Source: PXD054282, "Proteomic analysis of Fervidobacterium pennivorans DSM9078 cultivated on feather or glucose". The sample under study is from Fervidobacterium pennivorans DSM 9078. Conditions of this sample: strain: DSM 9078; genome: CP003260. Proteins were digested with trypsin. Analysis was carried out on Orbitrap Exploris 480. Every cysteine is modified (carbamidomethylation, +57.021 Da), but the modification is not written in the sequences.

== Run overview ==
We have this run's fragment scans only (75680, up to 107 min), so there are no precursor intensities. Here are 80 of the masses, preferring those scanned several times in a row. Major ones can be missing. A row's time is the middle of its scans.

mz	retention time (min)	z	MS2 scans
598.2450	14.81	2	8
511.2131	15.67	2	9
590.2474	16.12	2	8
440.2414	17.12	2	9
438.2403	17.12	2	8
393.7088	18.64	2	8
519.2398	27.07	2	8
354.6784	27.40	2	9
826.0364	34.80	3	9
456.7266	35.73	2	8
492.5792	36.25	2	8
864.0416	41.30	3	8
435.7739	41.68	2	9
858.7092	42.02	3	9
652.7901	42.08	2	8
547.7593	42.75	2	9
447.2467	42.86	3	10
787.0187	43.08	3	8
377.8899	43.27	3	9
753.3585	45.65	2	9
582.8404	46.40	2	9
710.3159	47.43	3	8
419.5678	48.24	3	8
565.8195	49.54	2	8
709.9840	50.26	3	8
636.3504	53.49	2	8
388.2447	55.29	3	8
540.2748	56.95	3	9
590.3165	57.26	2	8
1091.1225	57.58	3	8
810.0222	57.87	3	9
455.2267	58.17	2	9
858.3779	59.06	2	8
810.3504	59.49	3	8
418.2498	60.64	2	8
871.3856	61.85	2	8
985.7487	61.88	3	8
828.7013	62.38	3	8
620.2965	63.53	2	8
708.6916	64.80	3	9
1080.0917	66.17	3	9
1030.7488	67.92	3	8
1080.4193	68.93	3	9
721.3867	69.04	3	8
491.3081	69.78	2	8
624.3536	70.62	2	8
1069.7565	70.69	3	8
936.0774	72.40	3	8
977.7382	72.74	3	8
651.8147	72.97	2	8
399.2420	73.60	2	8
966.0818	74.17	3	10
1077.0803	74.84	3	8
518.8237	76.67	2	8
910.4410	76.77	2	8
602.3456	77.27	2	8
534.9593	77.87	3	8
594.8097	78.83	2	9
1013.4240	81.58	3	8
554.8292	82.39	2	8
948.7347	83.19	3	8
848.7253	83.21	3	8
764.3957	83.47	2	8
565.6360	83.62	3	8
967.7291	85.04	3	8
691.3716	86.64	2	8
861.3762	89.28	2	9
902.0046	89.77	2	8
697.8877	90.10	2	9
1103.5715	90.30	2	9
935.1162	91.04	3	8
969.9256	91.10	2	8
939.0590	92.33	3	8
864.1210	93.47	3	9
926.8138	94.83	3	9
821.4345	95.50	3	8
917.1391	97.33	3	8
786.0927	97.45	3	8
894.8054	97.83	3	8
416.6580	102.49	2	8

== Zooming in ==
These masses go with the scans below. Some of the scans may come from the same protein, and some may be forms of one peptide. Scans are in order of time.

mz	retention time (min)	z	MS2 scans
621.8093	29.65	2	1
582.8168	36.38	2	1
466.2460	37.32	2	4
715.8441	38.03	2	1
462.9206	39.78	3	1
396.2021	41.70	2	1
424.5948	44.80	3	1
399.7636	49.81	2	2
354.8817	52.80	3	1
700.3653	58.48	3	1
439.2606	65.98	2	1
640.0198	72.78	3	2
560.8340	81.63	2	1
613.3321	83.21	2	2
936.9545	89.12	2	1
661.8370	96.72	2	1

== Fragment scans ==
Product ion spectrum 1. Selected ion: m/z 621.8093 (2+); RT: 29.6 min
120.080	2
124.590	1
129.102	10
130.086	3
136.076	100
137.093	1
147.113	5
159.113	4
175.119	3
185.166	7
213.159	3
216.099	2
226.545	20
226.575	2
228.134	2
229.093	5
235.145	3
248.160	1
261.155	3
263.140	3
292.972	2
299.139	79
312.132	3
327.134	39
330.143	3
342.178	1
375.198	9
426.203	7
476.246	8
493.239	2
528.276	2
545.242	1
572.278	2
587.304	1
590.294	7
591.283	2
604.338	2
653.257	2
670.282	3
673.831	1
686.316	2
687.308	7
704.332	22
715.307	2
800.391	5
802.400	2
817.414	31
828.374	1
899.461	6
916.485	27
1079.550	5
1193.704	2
Candidate: YYVINNTNNK
P(correct): 0.99
From: Transcriptional regulator (Ferpe_2047, H9UF01)
Peaks accounted for: 129.102 -> y1-H2O, 130.086 -> y1-NH3, 136.076 -> Imm-Y, 147.113 -> y1, 185.166 -> internal-VI-CO, 213.159 -> internal-VI, 216.099 -> internal-NT, 228.134 -> internal-IN, 229.093 -> internal-NN, 235.145 -> internal-YV-CO, 261.155 -> y2, 263.140 -> internal-YV, 299.139 -> a2, 312.132 -> internal-NNT-H2O, 327.134 -> b2, 330.143 -> internal-NNT, 342.178 -> internal-INN, 375.198 -> y3, 426.203 -> b3, 476.246 -> y4, 572.278 -> y5-H2O, 590.294 -> y5, 686.316 -> y6-H2O, 687.308 -> y6-NH3, 704.332 -> y6, 800.391 -> y7-NH3, 817.414 -> y7, 899.461 -> y8-NH3, 916.485 -> y8, 1079.550 -> y9

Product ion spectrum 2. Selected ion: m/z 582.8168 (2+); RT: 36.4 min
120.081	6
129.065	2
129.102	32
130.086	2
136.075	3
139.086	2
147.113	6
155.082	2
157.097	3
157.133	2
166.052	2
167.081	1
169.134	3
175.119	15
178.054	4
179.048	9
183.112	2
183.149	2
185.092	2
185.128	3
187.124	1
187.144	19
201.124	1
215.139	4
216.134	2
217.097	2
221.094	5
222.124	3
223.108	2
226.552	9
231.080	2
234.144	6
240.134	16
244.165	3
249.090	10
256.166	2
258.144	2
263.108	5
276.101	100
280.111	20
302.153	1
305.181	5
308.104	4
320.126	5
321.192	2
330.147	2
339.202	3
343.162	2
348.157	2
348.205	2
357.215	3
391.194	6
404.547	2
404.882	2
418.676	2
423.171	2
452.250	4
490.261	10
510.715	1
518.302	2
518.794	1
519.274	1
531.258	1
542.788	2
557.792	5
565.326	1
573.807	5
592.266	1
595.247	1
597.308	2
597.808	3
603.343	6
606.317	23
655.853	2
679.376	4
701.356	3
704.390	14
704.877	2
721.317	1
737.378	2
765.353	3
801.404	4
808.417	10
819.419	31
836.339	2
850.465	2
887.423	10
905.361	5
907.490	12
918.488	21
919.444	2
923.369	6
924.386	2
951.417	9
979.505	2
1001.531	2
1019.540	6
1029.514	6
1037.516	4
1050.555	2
Candidate: EKVENLFASK
P(correct): 0.90
From: Transcriptional regulator (Ferpe_2047, H9UF01)
Peaks accounted for: 120.081 -> Imm-F, 129.102 -> y1-H2O, 130.086 -> y1-NH3, 147.113 -> y1, 216.134 -> y2-H2O, 234.144 -> y2, 240.134 -> b2-H2O, 258.144 -> b2, 305.181 -> y3, 339.202 -> b3-H2O, 357.215 -> b3, 452.250 -> y4, 573.807 -> precursor-H2O 2+, 679.376 -> y6, 808.417 -> y7, 907.490 -> y8
Looks chimeric with: M(+15.99)TVDTIVSER/2 at m/z 583.79, with 175.119 -> y1, 249.090 -> b2, 348.157 -> b3, 391.194 -> y3, 490.261 -> y4, 603.343 -> y5, 704.390 -> y6, 819.419 -> y7, 918.488 -> y8, 1019.540 -> y9

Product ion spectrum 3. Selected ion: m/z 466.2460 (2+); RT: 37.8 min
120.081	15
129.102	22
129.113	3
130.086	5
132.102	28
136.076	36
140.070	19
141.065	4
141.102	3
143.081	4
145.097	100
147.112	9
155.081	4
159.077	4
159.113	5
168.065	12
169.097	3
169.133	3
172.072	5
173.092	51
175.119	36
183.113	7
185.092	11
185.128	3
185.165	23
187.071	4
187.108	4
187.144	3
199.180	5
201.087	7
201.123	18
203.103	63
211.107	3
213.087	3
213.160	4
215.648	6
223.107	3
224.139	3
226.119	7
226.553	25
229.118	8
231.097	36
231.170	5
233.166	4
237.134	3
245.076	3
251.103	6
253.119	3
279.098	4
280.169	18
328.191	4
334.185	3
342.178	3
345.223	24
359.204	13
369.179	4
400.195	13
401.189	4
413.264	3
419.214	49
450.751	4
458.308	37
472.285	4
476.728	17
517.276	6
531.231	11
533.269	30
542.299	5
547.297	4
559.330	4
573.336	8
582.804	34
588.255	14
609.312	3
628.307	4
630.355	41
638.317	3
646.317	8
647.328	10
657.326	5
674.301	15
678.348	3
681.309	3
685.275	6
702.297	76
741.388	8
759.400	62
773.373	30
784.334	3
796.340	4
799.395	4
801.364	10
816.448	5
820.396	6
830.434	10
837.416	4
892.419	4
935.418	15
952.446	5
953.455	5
Candidate: TAEGDIGRL
P(correct): 0.99
From: Transcriptional regulator (Ferpe_2047, H9UF01)
Peaks accounted for: 129.113 -> Imm-R, 132.102 -> y1, 145.097 -> a2, 155.081 -> b2-H2O, 173.092 -> b2, 345.223 -> y3, 458.308 -> y4, 573.336 -> y5, 630.355 -> y6, 741.388 -> y7-H2O, 759.400 -> y7, 830.434 -> y8

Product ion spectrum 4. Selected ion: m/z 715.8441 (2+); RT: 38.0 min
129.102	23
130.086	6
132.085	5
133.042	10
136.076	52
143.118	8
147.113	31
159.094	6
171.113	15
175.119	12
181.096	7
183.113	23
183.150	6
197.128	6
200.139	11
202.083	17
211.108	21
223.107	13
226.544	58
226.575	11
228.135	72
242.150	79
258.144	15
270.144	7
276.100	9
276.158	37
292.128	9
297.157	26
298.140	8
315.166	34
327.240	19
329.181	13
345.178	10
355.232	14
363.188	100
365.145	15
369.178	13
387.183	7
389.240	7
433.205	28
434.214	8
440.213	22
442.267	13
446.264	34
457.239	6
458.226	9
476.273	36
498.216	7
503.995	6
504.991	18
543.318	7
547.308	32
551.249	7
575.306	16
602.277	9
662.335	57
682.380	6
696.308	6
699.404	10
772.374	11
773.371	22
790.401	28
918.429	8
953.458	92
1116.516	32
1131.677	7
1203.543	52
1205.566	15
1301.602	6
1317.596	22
Candidate: INSYYQSEGLEK
P(correct): 0.99
From: Transcriptional regulator (Ferpe_2047, H9UF01)
Peaks accounted for: 129.102 -> y1-H2O, 130.086 -> y1-NH3, 136.076 -> Imm-Y, 143.118 -> internal-GL-CO, 147.113 -> y1, 171.113 -> internal-GL, 200.139 -> a2, 202.083 -> internal-NS, 211.108 -> b2-NH3, 228.135 -> b2, 258.144 -> y2-H2O, 276.158 -> y2, 292.128 -> internal-YQ, 297.157 -> b3-H2O, 298.140 -> b3-NH3, 315.166 -> b3, 365.145 -> internal-NSY, 387.183 -> y7-NH3 2+, 389.240 -> y3, 446.264 -> y4, 575.306 -> y5, 602.277 -> y10 2+, 662.335 -> y6, 772.374 -> y7-H2O, 773.371 -> y7-NH3, 790.401 -> y7, 953.458 -> y8, 1116.516 -> y9, 1203.543 -> y10, 1317.596 -> y11

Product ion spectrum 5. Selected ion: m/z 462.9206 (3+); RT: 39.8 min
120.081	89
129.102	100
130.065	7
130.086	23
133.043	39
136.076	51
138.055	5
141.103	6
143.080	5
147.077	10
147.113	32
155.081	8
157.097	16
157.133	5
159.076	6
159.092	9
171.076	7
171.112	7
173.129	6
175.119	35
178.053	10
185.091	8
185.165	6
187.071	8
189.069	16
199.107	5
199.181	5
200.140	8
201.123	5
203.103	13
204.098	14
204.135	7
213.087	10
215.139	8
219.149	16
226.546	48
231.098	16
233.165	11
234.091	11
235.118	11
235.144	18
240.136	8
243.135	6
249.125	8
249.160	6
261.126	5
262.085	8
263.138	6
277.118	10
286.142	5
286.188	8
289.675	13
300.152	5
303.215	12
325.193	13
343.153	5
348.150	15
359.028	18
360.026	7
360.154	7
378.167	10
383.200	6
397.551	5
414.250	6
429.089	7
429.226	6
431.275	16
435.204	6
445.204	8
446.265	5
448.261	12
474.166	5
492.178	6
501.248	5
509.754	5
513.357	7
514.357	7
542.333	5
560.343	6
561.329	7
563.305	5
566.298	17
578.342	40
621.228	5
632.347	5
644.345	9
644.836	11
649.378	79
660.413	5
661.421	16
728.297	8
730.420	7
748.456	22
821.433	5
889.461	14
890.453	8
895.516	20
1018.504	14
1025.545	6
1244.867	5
Candidate: VGVLEDEAKEVAK
P(correct): 0.95
From: Riboflavin biosynthesis protein RibD (Ferpe_0797, H9UBM0)
Peaks accounted for: 129.102 -> a2, 130.086 -> y1-NH3, 147.113 -> y1, 157.097 -> b2, 200.140 -> y2-H2O, 201.123 -> y2-NH3, 446.265 -> y4, 501.248 -> y9-NH3 2+, 509.754 -> y9 2+, 566.298 -> y10 2+, 644.345 -> y12 2+, 889.461 -> y8, 1018.504 -> y9

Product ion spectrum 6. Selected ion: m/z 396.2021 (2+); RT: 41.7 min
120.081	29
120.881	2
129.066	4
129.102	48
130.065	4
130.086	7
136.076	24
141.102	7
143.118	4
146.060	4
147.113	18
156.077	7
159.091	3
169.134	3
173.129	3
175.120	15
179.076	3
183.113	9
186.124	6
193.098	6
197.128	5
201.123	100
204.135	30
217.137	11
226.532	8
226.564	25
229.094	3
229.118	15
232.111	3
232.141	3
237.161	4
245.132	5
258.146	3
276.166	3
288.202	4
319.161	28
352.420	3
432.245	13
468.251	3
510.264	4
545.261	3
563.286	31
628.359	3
Candidate: DLMIDGK
P(correct): 0.98
From: Transcriptional regulator (Ferpe_2047, H9UF01)
Peaks accounted for: 129.102 -> y1-H2O, 130.086 -> y1-NH3, 147.113 -> y1, 186.124 -> y2-H2O, 201.123 -> a2, 204.135 -> y2, 217.137 -> internal-LM-CO, 229.118 -> b2, 245.132 -> internal-LM, 319.161 -> y3, 432.245 -> y4, 563.286 -> y5

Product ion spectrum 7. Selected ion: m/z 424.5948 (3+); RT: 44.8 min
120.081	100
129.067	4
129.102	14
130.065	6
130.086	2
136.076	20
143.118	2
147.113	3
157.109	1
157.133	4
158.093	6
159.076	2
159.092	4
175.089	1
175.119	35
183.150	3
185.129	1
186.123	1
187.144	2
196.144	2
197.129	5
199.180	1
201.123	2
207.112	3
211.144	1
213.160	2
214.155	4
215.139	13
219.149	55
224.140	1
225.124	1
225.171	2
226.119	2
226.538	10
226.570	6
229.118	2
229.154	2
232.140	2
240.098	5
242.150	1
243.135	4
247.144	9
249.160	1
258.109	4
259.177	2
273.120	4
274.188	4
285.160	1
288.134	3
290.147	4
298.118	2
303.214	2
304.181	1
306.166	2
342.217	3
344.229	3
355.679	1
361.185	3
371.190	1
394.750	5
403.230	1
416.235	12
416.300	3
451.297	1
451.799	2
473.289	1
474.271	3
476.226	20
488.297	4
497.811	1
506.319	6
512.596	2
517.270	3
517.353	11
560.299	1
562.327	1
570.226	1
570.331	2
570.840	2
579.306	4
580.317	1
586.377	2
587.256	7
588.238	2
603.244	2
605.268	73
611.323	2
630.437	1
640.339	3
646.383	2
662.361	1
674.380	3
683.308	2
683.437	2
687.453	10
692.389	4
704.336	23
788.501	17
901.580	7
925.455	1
Candidate: IEQLTGITIKR
P(correct): 0.99
From: Transcriptional regulator (Ferpe_2047, H9UF01)
Peaks accounted for: 157.109 -> y1-H2O, 158.093 -> y1-NH3, 175.119 -> y1, 215.139 -> a2, 225.124 -> b2-H2O, 243.135 -> b2, 259.177 -> y4 2+, 303.214 -> y2, 344.229 -> y6 2+, 371.190 -> b3, 394.750 -> y7 2+, 416.300 -> y3, 451.297 -> y8 2+, 506.319 -> y9-H2O 2+, 517.353 -> y4, 570.840 -> y10-H2O 2+, 630.437 -> y5, 687.453 -> y6, 788.501 -> y7, 901.580 -> y8

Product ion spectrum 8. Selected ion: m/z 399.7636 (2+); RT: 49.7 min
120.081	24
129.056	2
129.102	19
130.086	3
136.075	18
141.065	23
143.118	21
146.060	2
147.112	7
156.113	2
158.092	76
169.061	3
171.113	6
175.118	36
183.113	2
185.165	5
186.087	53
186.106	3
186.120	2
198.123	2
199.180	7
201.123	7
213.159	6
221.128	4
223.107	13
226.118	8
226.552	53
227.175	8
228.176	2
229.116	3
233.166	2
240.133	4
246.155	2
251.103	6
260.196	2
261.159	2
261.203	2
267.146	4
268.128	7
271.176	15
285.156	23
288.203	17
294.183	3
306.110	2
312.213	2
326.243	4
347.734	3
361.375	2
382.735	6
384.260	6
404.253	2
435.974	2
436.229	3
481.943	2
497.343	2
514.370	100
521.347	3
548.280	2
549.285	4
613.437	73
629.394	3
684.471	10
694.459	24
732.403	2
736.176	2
Candidate: NAVLILR
P(correct): 0.98
From: Transcriptional regulator (Ferpe_2047, H9UF01)
Peaks accounted for: 143.118 -> internal-AV-CO, 158.092 -> a2, 169.061 -> b2-NH3, 171.113 -> internal-AV, 175.118 -> y1, 185.165 -> internal-VL-CO, 186.087 -> b2, 199.180 -> internal-LI-CO, 213.159 -> internal-VL, 227.175 -> internal-LI, 267.146 -> b3-H2O, 268.128 -> b3-NH3, 271.176 -> y2-NH3, 285.156 -> b3, 288.203 -> y2, 326.243 -> internal-VLI, 384.260 -> y3-NH3, 497.343 -> y4-NH3, 514.370 -> y4, 613.437 -> y5, 684.471 -> y6

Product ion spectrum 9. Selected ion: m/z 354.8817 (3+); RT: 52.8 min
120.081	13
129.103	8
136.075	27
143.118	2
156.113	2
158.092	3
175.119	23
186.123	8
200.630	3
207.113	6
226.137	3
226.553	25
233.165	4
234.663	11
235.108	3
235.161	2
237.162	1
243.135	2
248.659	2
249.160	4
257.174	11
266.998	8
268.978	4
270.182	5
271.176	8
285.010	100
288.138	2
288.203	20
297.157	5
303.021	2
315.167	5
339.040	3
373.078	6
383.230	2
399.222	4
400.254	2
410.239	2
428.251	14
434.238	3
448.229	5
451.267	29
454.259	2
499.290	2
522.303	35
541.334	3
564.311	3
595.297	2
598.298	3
Candidate: GKELLAYLR
P(correct): 0.99
From: Transcriptional regulator (Ferpe_2047, H9UF01)
Peaks accounted for: 136.075 -> Imm-Y, 158.092 -> y1-NH3, 175.119 -> y1, 186.123 -> b2, 207.113 -> internal-AY-CO, 226.137 -> y3 2+, 235.108 -> internal-AY, 243.135 -> internal-EL, 288.203 -> y2, 297.157 -> b3-H2O, 315.167 -> b3, 400.254 -> a4, 410.239 -> b4-H2O, 428.251 -> b4, 434.238 -> y3-NH3, 451.267 -> y3, 522.303 -> y4, 541.334 -> b5

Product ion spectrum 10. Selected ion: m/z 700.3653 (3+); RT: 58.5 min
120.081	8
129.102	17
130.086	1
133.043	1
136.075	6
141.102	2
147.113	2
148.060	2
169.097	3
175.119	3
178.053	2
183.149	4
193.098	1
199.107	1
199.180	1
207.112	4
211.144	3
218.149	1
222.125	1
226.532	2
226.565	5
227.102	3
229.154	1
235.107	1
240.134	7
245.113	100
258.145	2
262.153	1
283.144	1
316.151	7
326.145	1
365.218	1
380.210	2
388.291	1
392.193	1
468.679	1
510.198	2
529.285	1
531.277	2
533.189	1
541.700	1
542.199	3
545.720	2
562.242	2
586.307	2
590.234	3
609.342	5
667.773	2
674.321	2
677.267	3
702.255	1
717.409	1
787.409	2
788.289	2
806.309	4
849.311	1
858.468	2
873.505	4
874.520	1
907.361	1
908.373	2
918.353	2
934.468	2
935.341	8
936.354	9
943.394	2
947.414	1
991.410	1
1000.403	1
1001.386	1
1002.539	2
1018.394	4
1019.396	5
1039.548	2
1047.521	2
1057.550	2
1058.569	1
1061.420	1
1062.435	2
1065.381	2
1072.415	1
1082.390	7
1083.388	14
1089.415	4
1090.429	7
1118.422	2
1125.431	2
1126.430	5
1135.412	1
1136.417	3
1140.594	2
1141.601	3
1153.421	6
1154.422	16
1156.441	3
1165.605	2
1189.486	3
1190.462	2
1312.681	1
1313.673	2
Candidate: GYKPNNIFYEGVDVDIKK
P(correct): 0.90
From: Transcriptional regulator (Ferpe_2047, H9UF01)
Peaks accounted for: 120.081 -> Imm-F, 129.102 -> y1-H2O, 130.086 -> y1-NH3, 136.075 -> Imm-Y, 147.113 -> y1, 193.098 -> a2, 388.291 -> y3, 674.321 -> b6, 717.409 -> y6, 787.409 -> b7, 873.505 -> y8, 934.468 -> b8, 1002.539 -> y9, 1165.605 -> y10, 1312.681 -> y11

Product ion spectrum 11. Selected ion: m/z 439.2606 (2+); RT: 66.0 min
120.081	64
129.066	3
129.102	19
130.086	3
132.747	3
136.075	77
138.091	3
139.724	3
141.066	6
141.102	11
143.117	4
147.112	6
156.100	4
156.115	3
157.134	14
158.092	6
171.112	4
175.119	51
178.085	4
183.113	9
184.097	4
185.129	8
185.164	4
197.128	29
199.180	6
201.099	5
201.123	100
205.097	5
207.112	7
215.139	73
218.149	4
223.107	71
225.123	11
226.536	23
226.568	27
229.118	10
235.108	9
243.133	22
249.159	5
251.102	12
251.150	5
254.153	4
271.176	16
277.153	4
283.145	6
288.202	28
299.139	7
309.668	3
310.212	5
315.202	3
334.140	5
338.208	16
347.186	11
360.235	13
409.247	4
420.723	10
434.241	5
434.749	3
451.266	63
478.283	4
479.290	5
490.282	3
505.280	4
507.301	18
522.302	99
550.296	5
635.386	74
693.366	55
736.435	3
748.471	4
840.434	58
Relative to scan 9, the neutral mass is about 185.12 Da lighter. The peaks in common include scan 9's y1, y2, y3 and y4. Shifted by that mass: that scan's b4 to 243.133 (b2 here).
Candidate: ELLAYLR
P(correct): 0.99
From: Transcriptional regulator (Ferpe_2047, H9UF01)
Peaks accounted for: 136.075 -> Imm-Y, 157.134 -> internal-LA-CO, 158.092 -> y1-NH3, 175.119 -> y1, 185.129 -> internal-LA, 207.112 -> internal-AY-CO, 215.139 -> a2, 225.123 -> b2-H2O, 235.108 -> internal-AY, 243.133 -> b2, 249.159 -> internal-YL-CO, 271.176 -> y2-NH3, 277.153 -> internal-YL, 288.202 -> y2, 338.208 -> b3-H2O, 409.247 -> b4-H2O, 434.241 -> y3-NH3, 451.266 -> y3, 505.280 -> y4-NH3, 522.302 -> y4, 635.386 -> y5, 748.471 -> y6
Looks chimeric with: DLSYFGEFGKR/3 at m/z 440.22, with 229.118 -> b2, 360.235 -> y3, 507.301 -> y4, 693.366 -> y6, 840.434 -> y7

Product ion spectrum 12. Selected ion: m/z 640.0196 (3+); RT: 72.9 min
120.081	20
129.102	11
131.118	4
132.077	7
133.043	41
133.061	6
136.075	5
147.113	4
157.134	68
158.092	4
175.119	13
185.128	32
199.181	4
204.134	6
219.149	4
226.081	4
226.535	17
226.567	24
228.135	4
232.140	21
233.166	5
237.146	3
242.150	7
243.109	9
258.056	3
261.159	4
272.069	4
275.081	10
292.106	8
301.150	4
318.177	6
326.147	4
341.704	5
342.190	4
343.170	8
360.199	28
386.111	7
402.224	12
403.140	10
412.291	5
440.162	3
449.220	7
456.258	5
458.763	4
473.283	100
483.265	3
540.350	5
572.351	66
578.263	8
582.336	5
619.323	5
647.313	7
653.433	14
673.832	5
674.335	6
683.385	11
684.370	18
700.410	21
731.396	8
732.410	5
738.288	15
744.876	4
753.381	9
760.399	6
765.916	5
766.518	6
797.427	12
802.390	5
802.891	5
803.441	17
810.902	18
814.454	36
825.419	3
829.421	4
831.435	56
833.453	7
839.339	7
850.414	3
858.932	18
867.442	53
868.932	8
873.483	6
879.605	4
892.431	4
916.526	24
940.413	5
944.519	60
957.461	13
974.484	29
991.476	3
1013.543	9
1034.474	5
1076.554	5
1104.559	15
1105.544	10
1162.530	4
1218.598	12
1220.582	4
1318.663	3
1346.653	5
Candidate: none found

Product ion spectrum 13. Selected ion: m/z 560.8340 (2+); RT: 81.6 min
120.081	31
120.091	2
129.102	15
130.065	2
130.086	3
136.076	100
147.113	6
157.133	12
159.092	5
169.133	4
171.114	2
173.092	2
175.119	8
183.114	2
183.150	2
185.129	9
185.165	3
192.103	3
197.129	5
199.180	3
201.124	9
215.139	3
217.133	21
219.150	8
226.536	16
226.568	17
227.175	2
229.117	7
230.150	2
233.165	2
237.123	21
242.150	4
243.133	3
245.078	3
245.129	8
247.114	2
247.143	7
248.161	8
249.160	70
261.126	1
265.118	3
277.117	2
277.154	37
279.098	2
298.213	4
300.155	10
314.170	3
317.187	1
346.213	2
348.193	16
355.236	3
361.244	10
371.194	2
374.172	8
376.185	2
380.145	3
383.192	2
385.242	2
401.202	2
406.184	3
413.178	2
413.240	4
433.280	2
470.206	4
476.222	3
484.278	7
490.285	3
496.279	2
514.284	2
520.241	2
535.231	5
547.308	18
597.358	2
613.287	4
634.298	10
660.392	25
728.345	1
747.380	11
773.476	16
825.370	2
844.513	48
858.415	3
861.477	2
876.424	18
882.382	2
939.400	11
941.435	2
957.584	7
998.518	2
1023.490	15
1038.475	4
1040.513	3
Candidate: YLAIIGELTK
P(correct): 0.99
From: Transcriptional regulator (Ferpe_2047, H9UF01)
Peaks accounted for: 129.102 -> y1-H2O, 130.086 -> y1-NH3, 136.076 -> Imm-Y, 147.113 -> y1, 157.133 -> internal-LA-CO, 171.114 -> internal-IG, 185.129 -> internal-LA, 197.129 -> internal-LT-H2O, 199.180 -> internal-II-CO, 215.139 -> internal-LT, 227.175 -> internal-II, 230.150 -> y2-H2O, 243.133 -> internal-EL, 248.161 -> y2, 249.160 -> a2, 277.154 -> b2, 298.213 -> internal-LAI, 300.155 -> internal-IGE, 348.193 -> b3, 355.236 -> internal-AIIG, 361.244 -> y3, 401.202 -> internal-GELT, 413.240 -> internal-IIGE, 490.285 -> y4, 547.308 -> y5, 660.392 -> y6, 773.476 -> y7, 844.513 -> y8

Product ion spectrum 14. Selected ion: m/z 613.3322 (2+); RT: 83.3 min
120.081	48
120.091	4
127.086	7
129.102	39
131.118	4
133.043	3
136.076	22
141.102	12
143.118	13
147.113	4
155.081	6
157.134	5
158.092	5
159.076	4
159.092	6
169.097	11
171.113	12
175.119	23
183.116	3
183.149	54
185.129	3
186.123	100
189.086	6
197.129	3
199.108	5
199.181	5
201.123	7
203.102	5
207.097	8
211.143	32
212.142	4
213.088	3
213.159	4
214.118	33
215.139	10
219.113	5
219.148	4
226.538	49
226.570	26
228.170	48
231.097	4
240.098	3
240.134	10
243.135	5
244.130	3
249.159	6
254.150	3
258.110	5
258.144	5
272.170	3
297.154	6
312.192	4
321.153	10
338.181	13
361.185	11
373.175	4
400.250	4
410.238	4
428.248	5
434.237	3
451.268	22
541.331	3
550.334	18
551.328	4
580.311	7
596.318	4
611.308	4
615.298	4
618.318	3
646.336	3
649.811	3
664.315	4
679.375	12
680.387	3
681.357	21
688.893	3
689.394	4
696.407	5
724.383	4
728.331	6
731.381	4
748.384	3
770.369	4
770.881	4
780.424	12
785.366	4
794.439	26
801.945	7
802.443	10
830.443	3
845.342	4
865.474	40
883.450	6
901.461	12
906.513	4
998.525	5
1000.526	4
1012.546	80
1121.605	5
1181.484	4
Candidate: NVFALTELYR
P(correct): 0.99
From: Transcriptional regulator (Ferpe_2047, H9UF01)
Peaks accounted for: 120.081 -> Imm-F, 136.076 -> Imm-Y, 157.134 -> internal-AL-CO, 158.092 -> y1-NH3, 175.119 -> y1, 185.129 -> internal-AL, 186.123 -> a2, 197.129 -> internal-LT-H2O, 203.102 -> internal-TE-CO, 213.088 -> internal-TE-H2O, 214.118 -> b2, 215.139 -> internal-LT, 219.113 -> internal-FA, 231.097 -> internal-TE, 243.135 -> internal-EL, 321.153 -> y2-NH3, 338.181 -> y2, 361.185 -> b3, 434.237 -> y3-NH3, 451.268 -> y3, 580.311 -> y4, 681.357 -> y5, 794.439 -> y6, 865.474 -> y7, 1012.546 -> y8

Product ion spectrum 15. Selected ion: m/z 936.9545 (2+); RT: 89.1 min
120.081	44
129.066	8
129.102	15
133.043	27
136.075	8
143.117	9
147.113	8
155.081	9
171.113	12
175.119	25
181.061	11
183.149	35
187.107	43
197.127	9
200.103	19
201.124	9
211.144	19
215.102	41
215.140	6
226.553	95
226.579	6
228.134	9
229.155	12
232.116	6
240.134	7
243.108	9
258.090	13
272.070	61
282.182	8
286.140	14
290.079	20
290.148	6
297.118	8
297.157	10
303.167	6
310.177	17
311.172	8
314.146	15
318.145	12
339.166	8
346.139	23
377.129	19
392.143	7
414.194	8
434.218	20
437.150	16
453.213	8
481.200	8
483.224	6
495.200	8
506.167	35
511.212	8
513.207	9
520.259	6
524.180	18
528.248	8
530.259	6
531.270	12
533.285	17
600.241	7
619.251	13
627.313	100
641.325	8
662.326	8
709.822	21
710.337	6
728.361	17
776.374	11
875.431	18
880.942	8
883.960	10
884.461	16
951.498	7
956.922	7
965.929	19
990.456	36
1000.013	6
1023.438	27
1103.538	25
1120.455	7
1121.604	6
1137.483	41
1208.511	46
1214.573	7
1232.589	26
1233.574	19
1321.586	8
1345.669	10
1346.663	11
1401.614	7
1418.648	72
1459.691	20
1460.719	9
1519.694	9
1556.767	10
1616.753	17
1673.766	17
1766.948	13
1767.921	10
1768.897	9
Candidate: DVAQNLEIDFTPGYYK
P(correct): 0.99
From: Transcriptional regulator (Ferpe_2047, H9UF01)
Peaks accounted for: 120.081 -> Imm-F, 129.102 -> y1-H2O, 136.075 -> Imm-Y, 147.113 -> y1, 187.107 -> a2, 215.102 -> b2, 286.140 -> b3, 310.177 -> y2, 314.146 -> internal-AQN, 318.145 -> internal-PGY, 414.194 -> b4, 511.212 -> b5-NH3, 528.248 -> b5, 530.259 -> y4, 627.313 -> y5, 641.325 -> b6, 728.361 -> y6, 875.431 -> y7, 990.456 -> y8, 1103.538 -> y9, 1214.573 -> y10-H2O, 1232.589 -> y10, 1345.669 -> y11, 1346.663 -> y11 isotope

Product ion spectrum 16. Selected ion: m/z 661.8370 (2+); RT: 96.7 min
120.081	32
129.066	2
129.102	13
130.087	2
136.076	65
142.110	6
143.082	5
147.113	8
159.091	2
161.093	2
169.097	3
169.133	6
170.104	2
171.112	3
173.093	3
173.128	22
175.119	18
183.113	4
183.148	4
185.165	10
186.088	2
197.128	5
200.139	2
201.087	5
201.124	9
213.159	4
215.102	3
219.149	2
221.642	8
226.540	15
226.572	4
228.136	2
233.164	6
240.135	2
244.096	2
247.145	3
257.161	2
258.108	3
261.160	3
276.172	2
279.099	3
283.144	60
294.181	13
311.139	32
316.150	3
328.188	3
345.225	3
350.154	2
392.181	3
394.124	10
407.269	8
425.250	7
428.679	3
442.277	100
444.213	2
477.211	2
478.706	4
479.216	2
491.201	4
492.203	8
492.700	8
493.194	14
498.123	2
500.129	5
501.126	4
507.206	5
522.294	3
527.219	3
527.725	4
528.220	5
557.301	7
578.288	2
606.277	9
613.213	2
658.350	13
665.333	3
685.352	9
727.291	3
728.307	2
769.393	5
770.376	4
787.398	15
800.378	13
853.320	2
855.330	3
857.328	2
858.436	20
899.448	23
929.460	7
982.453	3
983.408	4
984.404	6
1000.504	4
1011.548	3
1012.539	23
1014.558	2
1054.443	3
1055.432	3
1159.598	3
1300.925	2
Candidate: YFIVDYDIFK
P(correct): 0.99
From: Transcriptional regulator (Ferpe_2047, H9UF01)
Peaks accounted for: 120.081 -> Imm-F, 129.102 -> y1-H2O, 130.087 -> y1-NH3, 136.076 -> Imm-Y, 147.113 -> y1, 276.172 -> y2-H2O, 283.144 -> a2, 294.181 -> y2, 311.139 -> b2, 328.188 -> internal-IVD, 392.181 -> y6-NH3 2+, 394.124 -> internal-DYD, 407.269 -> y3, 493.194 -> internal-VDYD, 507.206 -> internal-DYDI, 522.294 -> y4, 685.352 -> y5, 800.378 -> y6, 899.448 -> y7, 1012.539 -> y8, 1159.598 -> y9

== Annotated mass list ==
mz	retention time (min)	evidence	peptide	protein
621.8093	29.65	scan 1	YYVINNTNNK	Transcriptional regulator (H9UF01)
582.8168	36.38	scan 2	EKVENLFASK	Transcriptional regulator (H9UF01)
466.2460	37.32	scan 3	TAEGDIGRL	Transcriptional regulator (H9UF01)
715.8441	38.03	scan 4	INSYYQSEGLEK	Transcriptional regulator (H9UF01)
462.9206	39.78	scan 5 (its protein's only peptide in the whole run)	VGVLEDEAKEVAK	Riboflavin biosynthesis protein RibD (H9UBM0) (rests on one peptide)
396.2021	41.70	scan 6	DLMIDGK	Transcriptional regulator (H9UF01)
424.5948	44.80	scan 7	IEQLTGITIKR	Transcriptional regulator (H9UF01)
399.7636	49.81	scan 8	NAVLILR	Transcriptional regulator (H9UF01)
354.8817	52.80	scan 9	GKELLAYLR	Transcriptional regulator (H9UF01)
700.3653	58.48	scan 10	GYKPNNIFYEGVDVDIKK	Transcriptional regulator (H9UF01)
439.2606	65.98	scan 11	ELLAYLR	Transcriptional regulator (H9UF01)
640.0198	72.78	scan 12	unlabelled	-
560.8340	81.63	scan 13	YLAIIGELTK	Transcriptional regulator (H9UF01)
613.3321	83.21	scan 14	NVFALTELYR	Transcriptional regulator (H9UF01)
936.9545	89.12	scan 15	DVAQNLEIDFTPGYYK	Transcriptional regulator (H9UF01)
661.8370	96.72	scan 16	YFIVDYDIFK	Transcriptional regulator (H9UF01)

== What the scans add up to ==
- Scans 1, 2, 3, 4, 6, 7, 8, 9, 10, 11, 13, 14, 15 and 16: 14 peptides of Transcriptional regulator (Ferpe_2047, H9UF01). These scans cover residues 80-86, 88-99, 104-124, 145-160, 163-171, 175-183, 201-210, 280-289, 295-329 and 366-375 of its 396 residues.